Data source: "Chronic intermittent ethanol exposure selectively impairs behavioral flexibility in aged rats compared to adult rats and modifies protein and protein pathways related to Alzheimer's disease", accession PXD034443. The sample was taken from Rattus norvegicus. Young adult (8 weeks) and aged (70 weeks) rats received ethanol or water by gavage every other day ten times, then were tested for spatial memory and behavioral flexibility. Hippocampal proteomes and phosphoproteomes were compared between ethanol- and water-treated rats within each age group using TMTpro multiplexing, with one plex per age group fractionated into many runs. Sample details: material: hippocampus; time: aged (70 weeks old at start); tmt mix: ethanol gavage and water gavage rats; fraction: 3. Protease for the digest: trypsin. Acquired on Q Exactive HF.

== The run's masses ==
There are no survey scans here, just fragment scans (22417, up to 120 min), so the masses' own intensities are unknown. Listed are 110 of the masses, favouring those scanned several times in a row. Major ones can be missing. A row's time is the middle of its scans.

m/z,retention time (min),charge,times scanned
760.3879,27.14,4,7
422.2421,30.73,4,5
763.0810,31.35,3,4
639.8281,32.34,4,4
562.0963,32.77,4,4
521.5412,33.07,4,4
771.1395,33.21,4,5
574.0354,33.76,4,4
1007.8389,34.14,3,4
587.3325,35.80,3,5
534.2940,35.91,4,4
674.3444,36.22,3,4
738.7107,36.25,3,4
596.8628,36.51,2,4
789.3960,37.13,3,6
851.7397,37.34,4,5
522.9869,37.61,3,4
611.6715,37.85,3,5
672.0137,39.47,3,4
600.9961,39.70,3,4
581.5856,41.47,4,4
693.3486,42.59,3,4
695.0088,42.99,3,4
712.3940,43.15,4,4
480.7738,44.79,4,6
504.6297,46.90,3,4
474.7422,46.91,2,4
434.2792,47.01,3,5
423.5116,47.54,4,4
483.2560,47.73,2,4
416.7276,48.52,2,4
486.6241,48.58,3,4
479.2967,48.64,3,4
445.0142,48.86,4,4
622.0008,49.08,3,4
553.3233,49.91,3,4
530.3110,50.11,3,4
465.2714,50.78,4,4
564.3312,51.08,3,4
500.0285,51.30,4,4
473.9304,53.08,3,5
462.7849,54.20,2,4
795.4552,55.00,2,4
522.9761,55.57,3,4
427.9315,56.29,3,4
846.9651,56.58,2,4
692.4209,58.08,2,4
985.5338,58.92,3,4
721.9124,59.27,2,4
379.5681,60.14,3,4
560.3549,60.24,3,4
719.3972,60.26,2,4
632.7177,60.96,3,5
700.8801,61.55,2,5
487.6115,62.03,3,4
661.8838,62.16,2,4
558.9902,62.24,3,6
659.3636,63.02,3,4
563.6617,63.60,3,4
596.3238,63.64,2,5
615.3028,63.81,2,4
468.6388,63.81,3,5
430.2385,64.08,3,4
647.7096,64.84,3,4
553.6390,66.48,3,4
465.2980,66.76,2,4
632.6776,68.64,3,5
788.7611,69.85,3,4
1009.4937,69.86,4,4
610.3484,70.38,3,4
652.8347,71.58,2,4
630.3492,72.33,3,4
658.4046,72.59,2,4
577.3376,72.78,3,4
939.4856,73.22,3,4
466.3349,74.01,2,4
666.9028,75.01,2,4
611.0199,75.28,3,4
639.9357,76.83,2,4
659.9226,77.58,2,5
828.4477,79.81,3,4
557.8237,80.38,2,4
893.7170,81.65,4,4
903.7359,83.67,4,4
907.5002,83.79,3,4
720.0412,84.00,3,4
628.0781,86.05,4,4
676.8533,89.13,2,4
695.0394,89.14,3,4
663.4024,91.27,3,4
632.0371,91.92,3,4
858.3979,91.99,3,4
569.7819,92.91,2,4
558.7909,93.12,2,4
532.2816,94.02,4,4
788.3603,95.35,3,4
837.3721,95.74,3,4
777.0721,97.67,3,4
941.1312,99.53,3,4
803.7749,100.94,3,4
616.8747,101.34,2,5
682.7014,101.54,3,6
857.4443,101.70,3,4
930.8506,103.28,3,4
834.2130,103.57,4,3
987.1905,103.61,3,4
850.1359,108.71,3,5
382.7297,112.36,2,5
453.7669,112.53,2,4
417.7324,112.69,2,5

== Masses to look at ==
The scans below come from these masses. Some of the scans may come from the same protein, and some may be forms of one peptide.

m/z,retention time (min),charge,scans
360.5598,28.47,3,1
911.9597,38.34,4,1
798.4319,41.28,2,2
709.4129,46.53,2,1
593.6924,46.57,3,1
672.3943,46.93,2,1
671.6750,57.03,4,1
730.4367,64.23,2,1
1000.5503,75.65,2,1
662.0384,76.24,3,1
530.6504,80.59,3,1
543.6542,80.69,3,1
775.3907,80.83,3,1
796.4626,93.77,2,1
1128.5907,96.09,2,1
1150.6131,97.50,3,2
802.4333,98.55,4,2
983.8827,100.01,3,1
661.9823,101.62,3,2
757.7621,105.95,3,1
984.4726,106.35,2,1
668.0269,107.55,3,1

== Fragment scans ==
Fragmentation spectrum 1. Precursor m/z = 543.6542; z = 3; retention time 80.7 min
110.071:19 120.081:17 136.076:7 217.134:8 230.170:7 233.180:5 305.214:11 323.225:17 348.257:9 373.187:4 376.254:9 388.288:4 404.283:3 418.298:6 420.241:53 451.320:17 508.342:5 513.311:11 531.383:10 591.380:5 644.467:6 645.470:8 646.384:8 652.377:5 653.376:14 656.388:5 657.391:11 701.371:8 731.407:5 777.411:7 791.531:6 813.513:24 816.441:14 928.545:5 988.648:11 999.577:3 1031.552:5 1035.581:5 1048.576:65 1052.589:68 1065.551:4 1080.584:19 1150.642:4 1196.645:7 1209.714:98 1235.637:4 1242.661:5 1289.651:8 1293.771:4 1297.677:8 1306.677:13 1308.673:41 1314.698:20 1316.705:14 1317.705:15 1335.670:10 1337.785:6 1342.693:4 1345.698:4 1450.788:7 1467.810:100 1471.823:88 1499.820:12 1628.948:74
Assigned peaks:
451.320: y1
791.531: y4
928.545: y5
999.577: y6
1209.714: y8
420.241: b1
1065.551: b7
1628.948: parent
305.214: cleaved tag
What it could be:
* (tmtpro)-DPLADLNIK(tmtpro), carrying a sodium ion in place of a proton (+21.982 Da) at an undetermined site, 90%
Protein: Clathrin coat assembly protein AP180 (Snap91, Q05140)

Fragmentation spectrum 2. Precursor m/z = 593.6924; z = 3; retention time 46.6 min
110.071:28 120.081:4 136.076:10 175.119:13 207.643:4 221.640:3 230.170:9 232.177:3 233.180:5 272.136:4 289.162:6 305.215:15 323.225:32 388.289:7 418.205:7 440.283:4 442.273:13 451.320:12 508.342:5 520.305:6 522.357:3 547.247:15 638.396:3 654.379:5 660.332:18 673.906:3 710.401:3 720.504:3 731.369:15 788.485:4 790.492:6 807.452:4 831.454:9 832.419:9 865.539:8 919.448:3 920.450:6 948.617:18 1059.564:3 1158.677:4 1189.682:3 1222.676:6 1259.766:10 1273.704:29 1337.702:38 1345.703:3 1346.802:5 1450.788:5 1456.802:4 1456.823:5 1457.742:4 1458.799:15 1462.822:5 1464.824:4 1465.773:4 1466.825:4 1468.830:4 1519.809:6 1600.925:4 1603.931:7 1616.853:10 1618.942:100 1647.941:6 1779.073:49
Assigned peaks:
175.119: y1
720.504: y3
948.617: y5
1259.766: y8
1346.802: y9
673.906: y9(2+)
520.305: b2
831.454: b5
1059.564: b7
1779.073: parent
305.215: cleaved tag
What it could be:
* (tmtpro)-QSPVDVELK(tmtpro)R, 90%
Protein: Carbonic anhydrase-related protein 11 (A0ABK0L246)

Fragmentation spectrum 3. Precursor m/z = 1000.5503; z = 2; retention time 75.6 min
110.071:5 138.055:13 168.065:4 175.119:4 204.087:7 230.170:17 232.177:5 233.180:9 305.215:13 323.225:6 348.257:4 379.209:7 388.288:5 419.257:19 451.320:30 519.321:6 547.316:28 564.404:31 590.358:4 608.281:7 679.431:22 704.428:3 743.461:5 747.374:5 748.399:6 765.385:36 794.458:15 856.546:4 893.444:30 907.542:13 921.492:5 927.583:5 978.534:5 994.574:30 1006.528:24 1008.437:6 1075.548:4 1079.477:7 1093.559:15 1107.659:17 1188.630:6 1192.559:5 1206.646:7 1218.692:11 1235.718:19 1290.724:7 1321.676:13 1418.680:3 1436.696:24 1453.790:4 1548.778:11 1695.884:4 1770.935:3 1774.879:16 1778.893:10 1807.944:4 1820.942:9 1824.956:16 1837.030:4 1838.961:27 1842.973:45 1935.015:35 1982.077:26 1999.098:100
Assigned peaks:
451.320: y1
564.404: y2
679.431: y3
794.458: y4
907.542: y5
994.574: y6
1107.659: y7
1235.718: y8
1453.790: y9
419.257: b1
547.316: b2
765.385: b3
893.444: b4
1006.528: b5
1093.559: b6
1206.646: b7
1321.676: b8
1436.696: b9
1218.692: y8-17
747.374: b3-18
1075.548: b6-18
1188.630: b7-18
1418.680: b9-18
519.321: a2
978.534: a5
305.215: cleaved tag
What it could be:
* (tmtpro)-NQW(diox)QLSLDDLK(tmtpro), 90%
Protein: 2',3'-cyclic-nucleotide 3'-phosphodiesterase (Cnp, P13233)

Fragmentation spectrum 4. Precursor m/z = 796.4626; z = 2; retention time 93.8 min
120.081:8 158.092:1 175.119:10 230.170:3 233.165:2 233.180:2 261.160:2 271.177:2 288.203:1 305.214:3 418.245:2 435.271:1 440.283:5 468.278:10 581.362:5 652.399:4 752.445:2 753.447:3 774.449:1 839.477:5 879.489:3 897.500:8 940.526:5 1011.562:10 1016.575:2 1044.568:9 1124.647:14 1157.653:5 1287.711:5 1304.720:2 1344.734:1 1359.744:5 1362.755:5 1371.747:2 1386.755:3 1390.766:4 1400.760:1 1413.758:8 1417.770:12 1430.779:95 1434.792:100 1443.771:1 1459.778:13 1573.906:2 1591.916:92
Assigned peaks:
175.119: y1
288.203: y2
435.271: y3
752.445: y6
839.477: y7
940.526: y8
1011.562: y9
1124.647: y10
468.278: b1
581.362: b2
652.399: b3
753.447: b4
897.500: b6
1044.568: b7
1157.653: b8
1304.720: b9
158.092: y1-17
271.177: y2-17
418.245: y3-17
879.489: b6-18
440.283: a1
1016.575: a7
1591.916: parent
120.081: Imm-F
305.214: cleaved tag
What it could be:
* (tmtpro)-YLATSGFLFLR, 99%
Protein: RAS protein activator like 1 (Rasal1, D3ZHY9)

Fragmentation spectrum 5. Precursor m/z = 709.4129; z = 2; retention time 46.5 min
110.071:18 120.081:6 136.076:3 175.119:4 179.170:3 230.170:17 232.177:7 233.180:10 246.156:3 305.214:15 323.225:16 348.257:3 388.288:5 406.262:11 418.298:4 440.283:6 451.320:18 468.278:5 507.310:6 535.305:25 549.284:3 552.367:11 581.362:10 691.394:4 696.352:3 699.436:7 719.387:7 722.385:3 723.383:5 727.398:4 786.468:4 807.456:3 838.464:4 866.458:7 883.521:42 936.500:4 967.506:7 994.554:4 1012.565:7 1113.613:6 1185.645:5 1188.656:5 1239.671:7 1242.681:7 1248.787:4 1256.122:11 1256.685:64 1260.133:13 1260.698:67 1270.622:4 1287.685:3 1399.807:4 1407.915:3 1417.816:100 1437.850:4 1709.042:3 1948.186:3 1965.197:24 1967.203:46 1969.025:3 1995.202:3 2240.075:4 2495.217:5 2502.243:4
Assigned peaks:
451.320: y1
552.367: y2
699.436: y3
786.468: y4
883.521: y5
1012.565: y6
406.262: b1
535.305: b2
719.387: b4
866.458: b5
967.506: b6
994.554: y6-18
507.310: a2
691.394: a4
838.464: a5
1417.816: parent
120.081: Imm-F
305.214: cleaved tag
What it could be:
* (tmtpro)-TEPSFTK(tmtpro), 99%
Protein: DnaJ homolog subfamily C member 16 (Dnajc16, Q5FVM7)

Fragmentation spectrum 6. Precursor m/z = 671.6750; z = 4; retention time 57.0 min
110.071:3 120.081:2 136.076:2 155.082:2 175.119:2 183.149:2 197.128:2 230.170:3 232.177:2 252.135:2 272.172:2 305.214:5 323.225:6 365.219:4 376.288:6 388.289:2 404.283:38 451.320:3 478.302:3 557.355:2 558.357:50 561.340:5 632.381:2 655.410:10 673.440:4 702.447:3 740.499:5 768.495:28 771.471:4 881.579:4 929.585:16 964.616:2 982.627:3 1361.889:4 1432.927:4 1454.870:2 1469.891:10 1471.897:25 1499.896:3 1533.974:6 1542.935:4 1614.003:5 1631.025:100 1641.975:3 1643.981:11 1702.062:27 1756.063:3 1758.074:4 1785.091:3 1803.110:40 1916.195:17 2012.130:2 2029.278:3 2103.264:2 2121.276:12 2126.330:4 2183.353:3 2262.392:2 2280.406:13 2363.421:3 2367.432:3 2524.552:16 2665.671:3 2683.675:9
Assigned peaks:
175.119: y1
272.172: y2
929.585: y5
1361.889: y6
1432.927: y7
1533.974: y8
1631.025: y9
1702.062: y10
1803.110: y11
1916.195: y12
2029.278: y13
2126.330: y14
2183.353: y15
2280.406: y16
404.283: b1
558.357: b3
655.410: b4
768.495: b5
881.579: b6
982.627: b7
1614.003: y9-17
1785.091: y11-18
2262.392: y16-18
964.616: b7-18
376.288: a1
740.499: a5
2683.675: parent
155.082: int PG
252.135: int PGP
365.219: int PGPL
478.302: int PGPLL
702.447: int PTAK(tmtpro)
305.214: cleaved tag
What it could be:
* (tmtpro)-VPGPLLTAPTAK(tmtpro)PQK(tmtpro)PR, 99%
Protein: Disco-interacting protein 2 homolog A (Dip2a, F1LZ43)

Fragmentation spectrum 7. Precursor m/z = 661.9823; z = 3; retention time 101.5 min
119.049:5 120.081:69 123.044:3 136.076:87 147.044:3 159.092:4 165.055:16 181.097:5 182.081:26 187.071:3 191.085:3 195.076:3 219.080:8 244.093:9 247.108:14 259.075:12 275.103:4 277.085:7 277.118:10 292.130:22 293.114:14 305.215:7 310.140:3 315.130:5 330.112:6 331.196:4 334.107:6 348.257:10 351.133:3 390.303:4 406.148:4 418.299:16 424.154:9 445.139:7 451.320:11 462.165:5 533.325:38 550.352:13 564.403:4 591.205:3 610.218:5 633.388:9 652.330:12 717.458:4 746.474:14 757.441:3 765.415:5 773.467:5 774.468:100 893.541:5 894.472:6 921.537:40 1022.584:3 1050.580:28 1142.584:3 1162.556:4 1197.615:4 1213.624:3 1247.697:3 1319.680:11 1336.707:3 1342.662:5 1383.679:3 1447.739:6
Assigned peaks:
182.081: y1
310.140: y2
418.299: b1
533.325: b2
774.468: b4
921.537: b5
1050.580: b6
1197.615: b7
1383.679: b9
292.130: y2-18
293.114: y2-17
757.441: b4-17
1319.680: b9-64
1447.739: b10-64
390.303: a1
633.388: a3
746.474: a4
893.541: a5
1022.584: a6
187.071: int AD
191.085: int M(ox)A-28
219.080: int M(ox)A
244.093: int DQ
259.075: int EM(ox)-18
277.085: int EM(ox)
277.118: int FE
315.130: int ADQ
334.107: int M(ox)AD
424.154: int FEM(ox)
462.165: int M(ox)ADQ
120.081: Imm-F
136.076: Imm-Y
305.215: cleaved tag
What it could be:
* (tmtpro)-LDQLFEM(ox)ADQYQY, 99%
Protein: 2',3'-cyclic-nucleotide 3'-phosphodiesterase (Cnp, P13233)

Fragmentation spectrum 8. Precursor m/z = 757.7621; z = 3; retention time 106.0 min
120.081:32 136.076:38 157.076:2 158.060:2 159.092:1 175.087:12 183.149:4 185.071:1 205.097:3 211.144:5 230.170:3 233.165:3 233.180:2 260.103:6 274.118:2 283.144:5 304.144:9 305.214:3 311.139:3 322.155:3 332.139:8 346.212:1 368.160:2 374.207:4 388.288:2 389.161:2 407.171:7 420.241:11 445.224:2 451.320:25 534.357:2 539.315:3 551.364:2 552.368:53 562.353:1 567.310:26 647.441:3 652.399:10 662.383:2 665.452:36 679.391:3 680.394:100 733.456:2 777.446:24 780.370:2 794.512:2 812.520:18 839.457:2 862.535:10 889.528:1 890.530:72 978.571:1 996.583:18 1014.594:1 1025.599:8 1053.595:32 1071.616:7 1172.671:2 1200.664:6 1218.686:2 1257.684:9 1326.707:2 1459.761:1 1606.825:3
Assigned peaks:
451.320: y1
552.368: y2
665.452: y3
812.520: y4
1014.594: y5
1071.616: y6
1218.686: y7
420.241: b1
567.310: b2
680.394: b3
777.446: b4
890.530: b5
1053.595: b6
1200.664: b7
1257.684: b8
1459.761: b9
1606.825: b10
534.357: y2-18
647.441: y3-18
794.512: y4-18
996.583: y5-18
662.383: b3-18
539.315: a2
652.399: a3
862.535: a5
1025.599: a6
1172.671: a7
183.149: int LP-28
205.097: int FG
211.144: int LP
260.103: int GW(ox)
283.144: int YF-28
311.139: int YF
368.160: int YFG
374.207: int PLY
407.171: int FGW(ox)
780.370: int PLYFGW(ox)
120.081: Imm-F
136.076: Imm-Y
159.092: Imm-W
305.214: cleaved tag
What it could be:
* (tmtpro)-DFLPLYFGW(ox)FLTK(tmtpro), 90%
Protein: 2',3'-cyclic-nucleotide 3'-phosphodiesterase (Cnp, P13233)

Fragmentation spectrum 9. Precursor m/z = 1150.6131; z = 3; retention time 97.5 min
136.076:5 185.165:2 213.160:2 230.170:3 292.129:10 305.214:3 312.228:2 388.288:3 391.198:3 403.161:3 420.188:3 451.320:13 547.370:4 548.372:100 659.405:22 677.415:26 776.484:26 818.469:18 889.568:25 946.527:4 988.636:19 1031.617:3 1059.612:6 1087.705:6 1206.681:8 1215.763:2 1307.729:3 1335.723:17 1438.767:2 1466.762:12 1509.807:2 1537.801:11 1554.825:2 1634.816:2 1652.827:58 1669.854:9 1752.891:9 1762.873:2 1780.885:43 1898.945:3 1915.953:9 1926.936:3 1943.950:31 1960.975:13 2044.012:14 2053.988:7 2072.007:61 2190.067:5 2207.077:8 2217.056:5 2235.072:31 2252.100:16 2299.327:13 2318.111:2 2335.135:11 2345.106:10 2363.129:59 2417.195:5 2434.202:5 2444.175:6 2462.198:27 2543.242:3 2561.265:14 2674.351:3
Assigned peaks:
451.320: y1
548.372: y2
677.415: y3
776.484: y4
889.568: y5
988.636: y6
1087.705: y7
1215.763: y8
818.469: b4
946.527: b5
1059.612: b6
1206.681: b7
1335.723: b8
1466.762: b9
1537.801: b10
1652.827: b11
1780.885: b12
1943.950: b13
2072.007: b14
2235.072: b15
2363.129: b16
2462.198: b17
2561.265: b18
2674.351: b19
659.405: y3-18
1634.816: b11-18
1762.873: b12-18
1926.936: b13-17
2053.988: b14-18
2217.056: b15-18
2345.106: b16-18
2444.175: b17-18
2543.242: b18-18
1031.617: a6
1307.729: a8
1438.767: a9
1509.807: a10
1752.891: a12
1915.953: a13
2044.012: a14
2207.077: a15
2335.135: a16
2434.202: a17
185.165: int VL-28
213.160: int VL
292.129: int QY
312.228: int VVL
391.198: int YQV
420.188: int QYQ
136.076: Imm-Y
305.214: cleaved tag
What it could be:
* (tmtpro)-ERLDQLFEMADQYQYQVVLVEPK(tmtpro), 99%
Protein: 2',3'-cyclic-nucleotide 3'-phosphodiesterase (Cnp, P13233)

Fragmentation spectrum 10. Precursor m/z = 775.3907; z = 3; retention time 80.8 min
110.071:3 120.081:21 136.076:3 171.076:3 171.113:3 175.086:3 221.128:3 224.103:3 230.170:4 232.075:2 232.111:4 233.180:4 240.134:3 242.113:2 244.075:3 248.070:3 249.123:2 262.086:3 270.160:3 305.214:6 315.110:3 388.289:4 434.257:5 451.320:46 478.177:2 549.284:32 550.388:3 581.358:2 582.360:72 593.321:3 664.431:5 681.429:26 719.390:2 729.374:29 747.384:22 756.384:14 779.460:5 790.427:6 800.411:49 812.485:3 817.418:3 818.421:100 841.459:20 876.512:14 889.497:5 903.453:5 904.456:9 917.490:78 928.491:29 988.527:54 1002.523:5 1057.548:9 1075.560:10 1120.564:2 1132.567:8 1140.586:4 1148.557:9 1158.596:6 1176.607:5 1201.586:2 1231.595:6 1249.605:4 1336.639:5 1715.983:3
Assigned peaks:
451.320: y1
582.360: y2
681.429: y3
841.459: y4
928.491: y5
1075.560: y6
1176.607: y7
1336.639: y8
434.257: b1
549.284: b2
747.384: b4
818.421: b5
917.490: b6
988.527: b7
1148.557: b8
1249.605: b9
1057.548: y6-18
1158.596: y7-18
729.374: b4-18
800.411: b5-18
1231.595: b9-18
719.390: a4
790.427: a5
889.497: a6
1120.564: a8
171.113: int AV
221.128: int TF-28
232.075: int AC(cam)
244.075: int C(cam)T-18
248.070: int SC(cam)
249.123: int TF
262.086: int C(cam)T
478.177: int SC(cam)VM
120.081: Imm-F
305.214: cleaved tag
What it could be:
* (tmtpro)-EDPTAVAC(cam)TFSC(cam)VMK(tmtpro), 99%
Protein: Coatomer subunit gamma-1 (Copg1, Q4AEF8)

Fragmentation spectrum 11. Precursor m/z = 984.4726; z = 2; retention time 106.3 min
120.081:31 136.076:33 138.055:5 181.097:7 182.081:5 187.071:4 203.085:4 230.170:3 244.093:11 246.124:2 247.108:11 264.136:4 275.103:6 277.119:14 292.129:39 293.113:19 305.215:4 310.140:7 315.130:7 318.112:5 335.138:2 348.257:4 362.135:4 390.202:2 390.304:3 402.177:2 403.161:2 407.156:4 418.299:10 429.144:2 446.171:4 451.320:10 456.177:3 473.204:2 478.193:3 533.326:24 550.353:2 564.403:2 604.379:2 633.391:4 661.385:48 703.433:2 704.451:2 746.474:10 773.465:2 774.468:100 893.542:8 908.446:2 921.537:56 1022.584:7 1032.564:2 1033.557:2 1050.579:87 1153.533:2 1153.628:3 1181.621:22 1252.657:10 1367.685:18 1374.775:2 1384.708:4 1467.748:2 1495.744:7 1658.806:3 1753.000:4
Against scan 7, this peptide measures about 15.99 Da lighter. The peaks in common include that scan's b1, b2, b4, b5, b6, y1 and y2. Moved by the same mass: that scan's b7 to 1181.621, b9 to 1367.685.
Assigned peaks:
182.081: y1
310.140: y2
473.204: y3
418.299: b1
533.326: b2
661.385: b3
774.468: b4
921.537: b5
1050.579: b6
1181.621: b7
1252.657: b8
1367.685: b9
1495.744: b10
1658.806: b11
292.129: y2-18
293.113: y2-17
456.177: y3-17
1032.564: b6-18
1033.557: b6-17
390.304: a1
633.391: a3
746.474: a4
893.542: a5
1022.584: a6
1153.628: a7
1467.748: a10
187.071: int AD
203.085: int MA
244.093: int DQ
277.119: int FE
315.130: int ADQ
318.112: int MAD
390.202: int LFE
407.156: int DQY
446.171: int MADQ
478.193: int ADQY
120.081: Imm-F
136.076: Imm-Y
305.215: cleaved tag
What it could be:
* (tmtpro)-LDQLFEMADQYQY, 99%
Protein: 2',3'-cyclic-nucleotide 3'-phosphodiesterase (Cnp, P13233)

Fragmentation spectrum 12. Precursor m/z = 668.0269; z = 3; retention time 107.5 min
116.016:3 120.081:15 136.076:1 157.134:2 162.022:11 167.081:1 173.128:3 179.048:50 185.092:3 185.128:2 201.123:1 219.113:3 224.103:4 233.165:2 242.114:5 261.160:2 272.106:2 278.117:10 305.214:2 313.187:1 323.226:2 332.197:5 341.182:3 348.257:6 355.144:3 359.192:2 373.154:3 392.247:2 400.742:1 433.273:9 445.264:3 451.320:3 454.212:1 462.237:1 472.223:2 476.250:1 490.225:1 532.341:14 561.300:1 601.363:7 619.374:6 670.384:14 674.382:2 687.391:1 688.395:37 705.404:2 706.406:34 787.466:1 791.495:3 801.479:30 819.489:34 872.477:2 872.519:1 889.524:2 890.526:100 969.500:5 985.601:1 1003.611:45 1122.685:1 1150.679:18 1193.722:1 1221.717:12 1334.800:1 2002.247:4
Assigned peaks:
179.048: y1
278.117: y2
433.273: b2
532.341: b3
619.374: b4
706.406: b5
819.489: b6
890.526: b7
1003.611: b8
1150.679: b9
1221.717: b10
1334.800: b11
601.363: b4-18
688.395: b5-18
801.479: b6-18
872.519: b7-18
985.601: b8-18
791.495: a6
1122.685: a9
1193.722: a10
157.134: int LA-28
173.128: int SL-28
185.128: int LA
201.123: int SL
219.113: int FA
233.165: int LF-28
261.160: int LF
332.197: int ALF
359.192: int SSLA
120.081: Imm-F
305.214: cleaved tag
What it could be:
* (tmtpro)-GAVSSLALFALMGTTVC(cam), 99%
Protein: Microsomal glutathione S-transferase 3 (Mgst3, D4ADS4)

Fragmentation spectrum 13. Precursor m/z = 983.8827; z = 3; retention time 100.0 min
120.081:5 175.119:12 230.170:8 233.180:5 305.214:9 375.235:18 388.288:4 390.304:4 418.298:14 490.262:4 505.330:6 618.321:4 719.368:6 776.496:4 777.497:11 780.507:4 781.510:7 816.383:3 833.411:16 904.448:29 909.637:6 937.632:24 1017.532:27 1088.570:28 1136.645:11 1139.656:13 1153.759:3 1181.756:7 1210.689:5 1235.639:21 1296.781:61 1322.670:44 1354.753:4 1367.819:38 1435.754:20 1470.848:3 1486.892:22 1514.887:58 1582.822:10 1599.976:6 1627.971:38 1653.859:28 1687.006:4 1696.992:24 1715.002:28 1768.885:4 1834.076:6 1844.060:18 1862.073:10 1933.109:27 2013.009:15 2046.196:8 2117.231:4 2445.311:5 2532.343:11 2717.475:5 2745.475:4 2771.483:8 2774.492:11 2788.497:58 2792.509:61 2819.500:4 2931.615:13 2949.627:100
Assigned peaks:
175.119: y1
375.235: y3
490.262: y4
618.321: y5
719.368: y6
833.411: y7
904.448: y8
1017.532: y9
1088.570: y10
1235.639: y11
1322.670: y12
1435.754: y13
1582.822: y14
1653.859: y15
1768.885: y16
2013.009: y18
2445.311: y19
2532.343: y20
418.298: b1
505.330: b2
937.632: b3
1181.756: b5
1296.781: b6
1367.819: b7
1514.887: b8
1627.971: b9
1715.002: b10
1862.073: b11
1933.109: b12
2046.196: b13
2117.231: b14
816.383: y7-17
1696.992: b10-18
1844.060: b11-18
390.304: a1
909.637: a3
1153.759: a5
1486.892: a8
1599.976: a9
1687.006: a10
1834.076: a11
2949.627: parent
120.081: Imm-F
305.214: cleaved tag
What it could be:
* (tmtpro)-LSK(tmtpro)PFDAFLSFALANTQDTVR, 99%
Protein: DnaJ homolog subfamily C member 16 (Dnajc16, Q5FVM7)

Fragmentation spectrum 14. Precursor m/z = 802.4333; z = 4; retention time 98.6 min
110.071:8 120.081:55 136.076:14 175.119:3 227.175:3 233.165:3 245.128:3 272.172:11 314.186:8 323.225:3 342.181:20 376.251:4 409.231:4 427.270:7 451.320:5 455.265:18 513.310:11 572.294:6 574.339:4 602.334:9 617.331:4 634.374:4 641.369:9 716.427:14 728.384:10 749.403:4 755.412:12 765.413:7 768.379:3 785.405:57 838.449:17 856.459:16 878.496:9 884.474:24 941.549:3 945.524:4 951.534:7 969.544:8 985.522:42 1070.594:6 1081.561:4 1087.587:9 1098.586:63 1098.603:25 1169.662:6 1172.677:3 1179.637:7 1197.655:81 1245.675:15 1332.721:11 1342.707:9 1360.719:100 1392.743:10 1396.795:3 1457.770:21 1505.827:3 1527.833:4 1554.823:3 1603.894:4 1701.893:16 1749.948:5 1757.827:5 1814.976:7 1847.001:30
Assigned peaks:
175.119: y1
272.172: y2
409.231: y3
572.294: y4
728.384: y6
785.405: y7
884.474: y8
985.522: y9
1098.603: y10
1245.675: y11
1392.743: y12
1505.827: y13
1749.948: y15
1847.001: y16
376.251: b1
513.310: b2
641.369: b3
755.412: b4
856.459: b5
969.544: b6
1098.586: b7
1197.655: b8
1360.719: b9
1457.770: b10
1554.823: b11
1701.893: b12
1814.976: b13
768.379: y7-17
838.449: b5-18
951.534: b6-18
1081.561: b7-17
1179.637: b8-18
1342.707: b9-18
941.549: a6
1070.594: a7
1169.662: a8
1332.721: a9
245.128: int PF
342.181: int PPF
455.265: int PPFL
602.334: int PPFLF
749.403: int PPFLFF
110.071: Imm-H
120.081: Imm-F
136.076: Imm-Y
What it could be:
* (tmtpro)-AHQNTLEVYPPFLFFLTVGGVYHPR, 99%
Protein: Microsomal glutathione S-transferase 3 (Mgst3, D4ADS4)

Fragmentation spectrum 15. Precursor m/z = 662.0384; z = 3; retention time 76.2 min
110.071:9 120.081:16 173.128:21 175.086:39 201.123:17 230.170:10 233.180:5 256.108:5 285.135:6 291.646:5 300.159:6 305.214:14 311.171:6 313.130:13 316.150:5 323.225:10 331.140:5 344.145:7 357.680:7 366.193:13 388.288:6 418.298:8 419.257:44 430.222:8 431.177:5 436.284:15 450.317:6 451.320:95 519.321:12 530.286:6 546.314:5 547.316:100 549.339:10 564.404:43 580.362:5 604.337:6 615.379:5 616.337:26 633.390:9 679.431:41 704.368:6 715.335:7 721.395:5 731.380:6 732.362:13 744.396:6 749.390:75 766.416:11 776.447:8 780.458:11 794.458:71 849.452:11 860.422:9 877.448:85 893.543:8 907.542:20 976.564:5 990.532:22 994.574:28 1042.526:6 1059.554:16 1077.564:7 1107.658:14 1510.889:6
Against scan 3, this peptide measures about 15.99 Da lighter. The peaks in common include scan 3's b2, y1, y2, y3, y4, y5, y6 and y7. Shifted by that mass: that scan's b3 to 749.390, b4 to 877.448, b5 to 990.532, b6 to 1077.564.
Assigned peaks:
451.320: y1
564.404: y2
679.431: y3
794.458: y4
907.542: y5
994.574: y6
1107.658: y7
419.257: b1
547.316: b2
749.390: b3
877.448: b4
990.532: b5
1077.564: b6
776.447: y4-18
976.564: y6-18
530.286: b2-17
731.380: b3-18
732.362: b3-17
860.422: b4-17
1059.554: b6-18
519.321: a2
721.395: a3
849.452: a4
173.128: int LS-28
201.123: int LS
316.150: int SLD
331.140: int QW(ox)
344.145: int LDD
431.177: int SLDD
305.214: cleaved tag
What it could be:
* (tmtpro)-NQW(ox)QLSLDDLK(tmtpro), 90%
Protein: 2',3'-cyclic-nucleotide 3'-phosphodiesterase (Cnp, P13233)

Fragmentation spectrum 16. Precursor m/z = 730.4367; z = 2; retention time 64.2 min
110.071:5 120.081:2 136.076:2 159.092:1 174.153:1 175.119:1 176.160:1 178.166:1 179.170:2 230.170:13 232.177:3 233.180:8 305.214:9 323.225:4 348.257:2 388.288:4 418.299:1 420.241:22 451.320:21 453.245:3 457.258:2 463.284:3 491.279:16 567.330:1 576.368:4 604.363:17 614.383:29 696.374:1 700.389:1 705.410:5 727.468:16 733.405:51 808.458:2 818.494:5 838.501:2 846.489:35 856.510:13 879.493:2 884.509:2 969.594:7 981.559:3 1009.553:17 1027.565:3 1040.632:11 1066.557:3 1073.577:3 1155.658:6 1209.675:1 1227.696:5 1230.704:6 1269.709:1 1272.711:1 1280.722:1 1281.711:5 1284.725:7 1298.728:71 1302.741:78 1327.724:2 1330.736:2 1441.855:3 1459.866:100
Assigned peaks:
451.320: y1
614.383: y2
727.468: y3
856.510: y4
969.594: y5
1040.632: y6
420.241: b1
491.279: b2
604.363: b3
733.405: b4
846.489: b5
1009.553: b6
838.501: y4-18
463.284: a2
576.368: a3
705.410: a4
818.494: a5
981.559: a6
1459.866: parent
136.076: Imm-Y
305.214: cleaved tag
What it could be:
* (tmtpro)-DALEIYK(tmtpro), 99%
Protein: Clathrin coat assembly protein AP180 (Snap91, Q05140)

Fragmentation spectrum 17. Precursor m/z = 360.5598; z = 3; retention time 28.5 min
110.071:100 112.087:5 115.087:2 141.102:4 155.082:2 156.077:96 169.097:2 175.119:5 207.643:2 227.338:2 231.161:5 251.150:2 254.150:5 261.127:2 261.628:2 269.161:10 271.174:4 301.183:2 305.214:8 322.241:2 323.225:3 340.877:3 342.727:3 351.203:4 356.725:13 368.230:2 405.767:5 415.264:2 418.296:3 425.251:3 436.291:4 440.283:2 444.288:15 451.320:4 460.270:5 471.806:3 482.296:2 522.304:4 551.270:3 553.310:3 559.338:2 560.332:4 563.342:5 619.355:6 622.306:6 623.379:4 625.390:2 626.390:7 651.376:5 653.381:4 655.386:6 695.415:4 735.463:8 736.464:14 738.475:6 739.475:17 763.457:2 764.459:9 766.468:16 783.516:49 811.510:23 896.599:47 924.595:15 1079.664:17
Assigned peaks:
156.077: y1
269.161: y2
368.230: y3
425.251: y4
522.304: y5
619.355: y6
231.161: b1(2+)
356.725: b4(2+)
811.510: b5
924.595: b6
251.150: y2-18
271.174: b2-17(2+)
695.415: b4-17
783.516: a5
896.599: a6
1079.664: parent
155.082: int PG
254.150: int PGV
351.203: int PPGV
110.071: Imm-H
112.087: Imm-R-17
305.214: cleaved tag
What it could be:
* (tmtpro)-RPPGVLH, 99%
Protein: 2',3'-cyclic-nucleotide 3'-phosphodiesterase (Cnp, P13233)

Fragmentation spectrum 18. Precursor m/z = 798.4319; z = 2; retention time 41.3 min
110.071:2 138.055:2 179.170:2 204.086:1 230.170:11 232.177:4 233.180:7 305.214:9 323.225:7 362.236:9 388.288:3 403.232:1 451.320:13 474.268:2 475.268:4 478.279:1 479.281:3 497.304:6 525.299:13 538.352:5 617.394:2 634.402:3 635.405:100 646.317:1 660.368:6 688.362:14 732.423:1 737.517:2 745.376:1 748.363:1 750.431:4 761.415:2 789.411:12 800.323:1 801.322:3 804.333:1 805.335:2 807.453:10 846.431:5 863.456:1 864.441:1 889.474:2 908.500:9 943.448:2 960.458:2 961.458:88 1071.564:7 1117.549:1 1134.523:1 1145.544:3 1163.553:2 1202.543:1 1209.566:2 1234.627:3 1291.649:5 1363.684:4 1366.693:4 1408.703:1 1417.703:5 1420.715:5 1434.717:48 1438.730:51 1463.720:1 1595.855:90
Assigned peaks:
451.320: y1
538.352: y2
635.405: y3
750.431: y4
807.453: y5
908.500: y6
1071.564: y7
1234.627: y8
362.236: b1
525.299: b2
688.362: b3
789.411: b4
846.431: b5
961.458: b6
1145.544: b8
617.394: y3-18
732.423: y4-18
943.448: b6-18
497.304: a2
660.368: a3
761.415: a4
1117.549: a8
1595.855: parent
305.214: cleaved tag
What it could be:
* (tmtpro)-GYYTGDPSK(tmtpro), 99%
Protein: Microsomal glutathione S-transferase 3 (Mgst3, D4ADS4)

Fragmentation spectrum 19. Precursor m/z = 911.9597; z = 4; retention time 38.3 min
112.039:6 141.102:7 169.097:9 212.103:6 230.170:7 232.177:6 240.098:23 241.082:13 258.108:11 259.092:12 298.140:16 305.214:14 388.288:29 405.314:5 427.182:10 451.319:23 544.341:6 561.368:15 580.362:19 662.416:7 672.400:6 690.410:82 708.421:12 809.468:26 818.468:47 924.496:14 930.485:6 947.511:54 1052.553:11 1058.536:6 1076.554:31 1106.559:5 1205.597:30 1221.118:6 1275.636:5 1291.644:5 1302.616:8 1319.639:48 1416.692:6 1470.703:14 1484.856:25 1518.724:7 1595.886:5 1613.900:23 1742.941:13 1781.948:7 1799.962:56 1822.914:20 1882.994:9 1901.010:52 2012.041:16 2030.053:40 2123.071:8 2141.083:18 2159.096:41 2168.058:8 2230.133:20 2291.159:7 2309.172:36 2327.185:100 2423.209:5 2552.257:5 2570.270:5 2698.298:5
Assigned peaks: no assignments
What it could be: none found

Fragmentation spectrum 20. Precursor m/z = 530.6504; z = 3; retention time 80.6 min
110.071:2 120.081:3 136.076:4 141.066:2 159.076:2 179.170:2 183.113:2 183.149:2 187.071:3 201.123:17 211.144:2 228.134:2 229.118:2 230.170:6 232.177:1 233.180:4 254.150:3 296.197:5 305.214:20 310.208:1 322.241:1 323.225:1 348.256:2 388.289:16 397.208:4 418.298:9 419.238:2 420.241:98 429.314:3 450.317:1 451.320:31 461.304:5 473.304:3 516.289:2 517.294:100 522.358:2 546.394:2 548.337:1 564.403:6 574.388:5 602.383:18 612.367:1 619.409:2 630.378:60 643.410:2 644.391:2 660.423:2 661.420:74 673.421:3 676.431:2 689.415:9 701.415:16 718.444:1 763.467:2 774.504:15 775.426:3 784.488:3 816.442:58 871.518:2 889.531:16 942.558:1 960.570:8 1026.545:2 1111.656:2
Compared with scan 1, this peptide measures about 39.01 Da lighter. Recurring here: that scan's b1 and y1. Shifted by that mass: scan 1's b7 to 1026.545, y5 to 889.531, y6 to 960.570.
Assigned peaks:
451.320: y1
564.403: y2
661.420: y3
774.504: y4
889.531: y5
960.570: y6
420.241: b1
517.294: b2
630.378: b3
701.415: b4
816.442: b5
1026.545: b7
546.394: y2-18
643.410: y3-18
644.391: y3-17
871.518: y5-18
942.558: y6-18
612.367: b3-18
602.383: a3
673.421: a4
159.076: int AD-28
183.149: int PL-28
187.071: int AD
201.123: int DL-28
211.144: int PL
229.118: int DL
397.208: int PLAD
305.214: cleaved tag
What it could be:
* (tmtpro)-DPLADLN(-nh3)IK(tmtpro), 75%
Protein: Clathrin coat assembly protein AP180 (Snap91, Q05140), if the peptide is right

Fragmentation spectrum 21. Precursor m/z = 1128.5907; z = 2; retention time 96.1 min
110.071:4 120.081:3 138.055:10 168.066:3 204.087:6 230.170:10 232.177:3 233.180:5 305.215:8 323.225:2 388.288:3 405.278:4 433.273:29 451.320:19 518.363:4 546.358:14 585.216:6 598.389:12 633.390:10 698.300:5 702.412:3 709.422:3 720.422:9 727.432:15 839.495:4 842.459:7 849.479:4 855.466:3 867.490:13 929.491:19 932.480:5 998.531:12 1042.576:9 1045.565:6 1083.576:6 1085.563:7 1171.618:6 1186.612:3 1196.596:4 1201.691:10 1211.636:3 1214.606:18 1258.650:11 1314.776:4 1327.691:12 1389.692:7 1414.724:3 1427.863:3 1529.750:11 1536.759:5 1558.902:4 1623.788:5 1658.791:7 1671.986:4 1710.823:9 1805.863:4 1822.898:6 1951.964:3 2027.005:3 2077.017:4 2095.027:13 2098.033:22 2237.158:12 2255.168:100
Assigned peaks:
451.320: y1
598.389: y2
727.432: y3
842.459: y4
929.491: y5
1042.576: y6
1171.618: y7
1258.650: y8
1389.692: y9
1536.759: y10
1623.788: y11
1710.823: y12
433.273: b1
546.358: b2
633.390: b3
720.422: b4
867.490: b5
998.531: b6
1085.563: b7
1214.606: b8
1327.691: b9
1414.724: b10
1529.750: b11
1658.791: b12
1805.863: b13
709.422: y3-18
702.412: b4-18
849.479: b5-18
1196.596: b8-18
405.278: a1
518.363: a2
839.495: a5
1186.612: a8
120.081: Imm-F
305.215: cleaved tag
What it could be:
* (tmtpro)-QISSFMSEISDEFK(tmtpro), 99%
Protein: Coatomer subunit gamma-1 (Copg1, Q4AEF8)

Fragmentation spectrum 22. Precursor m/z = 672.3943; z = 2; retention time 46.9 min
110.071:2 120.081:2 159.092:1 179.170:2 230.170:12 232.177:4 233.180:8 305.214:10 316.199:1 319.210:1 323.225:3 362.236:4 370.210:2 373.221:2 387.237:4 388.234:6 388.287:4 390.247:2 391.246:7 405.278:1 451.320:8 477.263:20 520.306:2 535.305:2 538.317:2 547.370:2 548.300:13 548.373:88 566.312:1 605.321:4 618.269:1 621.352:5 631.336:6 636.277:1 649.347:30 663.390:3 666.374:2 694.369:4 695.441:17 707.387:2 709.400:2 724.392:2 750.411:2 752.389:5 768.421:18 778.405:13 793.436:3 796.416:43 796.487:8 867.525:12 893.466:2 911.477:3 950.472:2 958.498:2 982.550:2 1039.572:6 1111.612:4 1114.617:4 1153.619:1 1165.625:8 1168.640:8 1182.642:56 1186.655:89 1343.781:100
Assigned peaks:
451.320: y1
548.373: y2
695.441: y3
796.487: y4
982.550: y6
362.236: b1
548.300: b3
649.347: b4
796.416: b5
893.466: b6
631.336: b4-18
778.405: b5-18
520.306: a3
621.352: a4
768.421: a5
663.390: parent-18(2+)
1343.781: parent
120.081: Imm-F
305.214: cleaved tag
What it could be:
* (tmtpro)-GGETFPK(tmtpro), 75%

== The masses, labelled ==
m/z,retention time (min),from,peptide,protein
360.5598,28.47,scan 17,(tmtpro)-RPPGVLH,Cnp
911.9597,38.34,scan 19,unknown,-
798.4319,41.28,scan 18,(tmtpro)-GYYTGDPSK(tmtpro),Mgst3
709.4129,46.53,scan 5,(tmtpro)-TEPSFTK(tmtpro),Dnajc16
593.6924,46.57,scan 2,(tmtpro)-QSPVDVELK(tmtpro)R,Carbonic anhydrase-related protein 11 (A0ABK0L246)
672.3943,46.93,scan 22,(tmtpro)-GGETFPK(tmtpro) (uncertain),-
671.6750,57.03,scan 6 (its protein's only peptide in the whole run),(tmtpro)-VPGPLLTAPTAK(tmtpro)PQK(tmtpro)PR,Dip2a (rests on one peptide)
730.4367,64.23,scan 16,(tmtpro)-DALEIYK(tmtpro),Snap91
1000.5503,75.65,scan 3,(tmtpro)-NQW(diox)QLSLDDLK(tmtpro),Cnp
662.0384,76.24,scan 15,(tmtpro)-NQW(ox)QLSLDDLK(tmtpro),Cnp
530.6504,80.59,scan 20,(tmtpro)-DPLADLN(-nh3)IK(tmtpro) (uncertain),"Snap91, if the peptide is right"
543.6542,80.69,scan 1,(tmtpro)-DPLADLNIK(tmtpro) with a sodium ion in place of a proton (+21.982 Da) (unlocalised),Snap91
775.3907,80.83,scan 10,(tmtpro)-EDPTAVAC(cam)TFSC(cam)VMK(tmtpro),Copg1
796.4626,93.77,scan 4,(tmtpro)-YLATSGFLFLR,Rasal1
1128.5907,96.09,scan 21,(tmtpro)-QISSFMSEISDEFK(tmtpro),Copg1
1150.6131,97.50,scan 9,(tmtpro)-ERLDQLFEMADQYQYQVVLVEPK(tmtpro),Cnp
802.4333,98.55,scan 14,(tmtpro)-AHQNTLEVYPPFLFFLTVGGVYHPR,Mgst3
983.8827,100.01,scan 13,(tmtpro)-LSK(tmtpro)PFDAFLSFALANTQDTVR,Dnajc16
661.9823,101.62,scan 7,(tmtpro)-LDQLFEM(ox)ADQYQY,Cnp
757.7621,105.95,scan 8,(tmtpro)-DFLPLYFGW(ox)FLTK(tmtpro),Cnp
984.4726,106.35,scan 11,(tmtpro)-LDQLFEMADQYQY,Cnp
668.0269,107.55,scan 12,(tmtpro)-GAVSSLALFALMGTTVC(cam),Mgst3

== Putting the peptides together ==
- Scans 1 and 16: 2 peptides of Clathrin coat assembly protein AP180 (Snap91, Q05140). These scans cover residues 232-238 and 904-912 of its 915 residues. Scan 20 may belong here too.
- Scans 3, 7, 8, 9, 11, 15 and 17: 5 peptides of 2',3'-cyclic-nucleotide 3'-phosphodiesterase (Cnp, P13233). These scans cover residues 128-150, 164-174, 183-195 and 244-250 of its 420 residues.
- Scans 5 and 13: 2 peptides of DnaJ homolog subfamily C member 16 (Dnajc16, Q5FVM7). These scans cover residues 395-415 and 580-586 of its 771 residues.
- Scans 10 and 21: 2 peptides of Coatomer subunit gamma-1 (Copg1, Q4AEF8). These scans cover residues 363-376 and 715-729 of its 874 residues.
- Scans 12, 14 and 18: 3 peptides of Microsomal glutathione S-transferase 3 (Mgst3, D4ADS4). These scans cover residues 129-153, 172-180 and 184-200 of its 221 residues.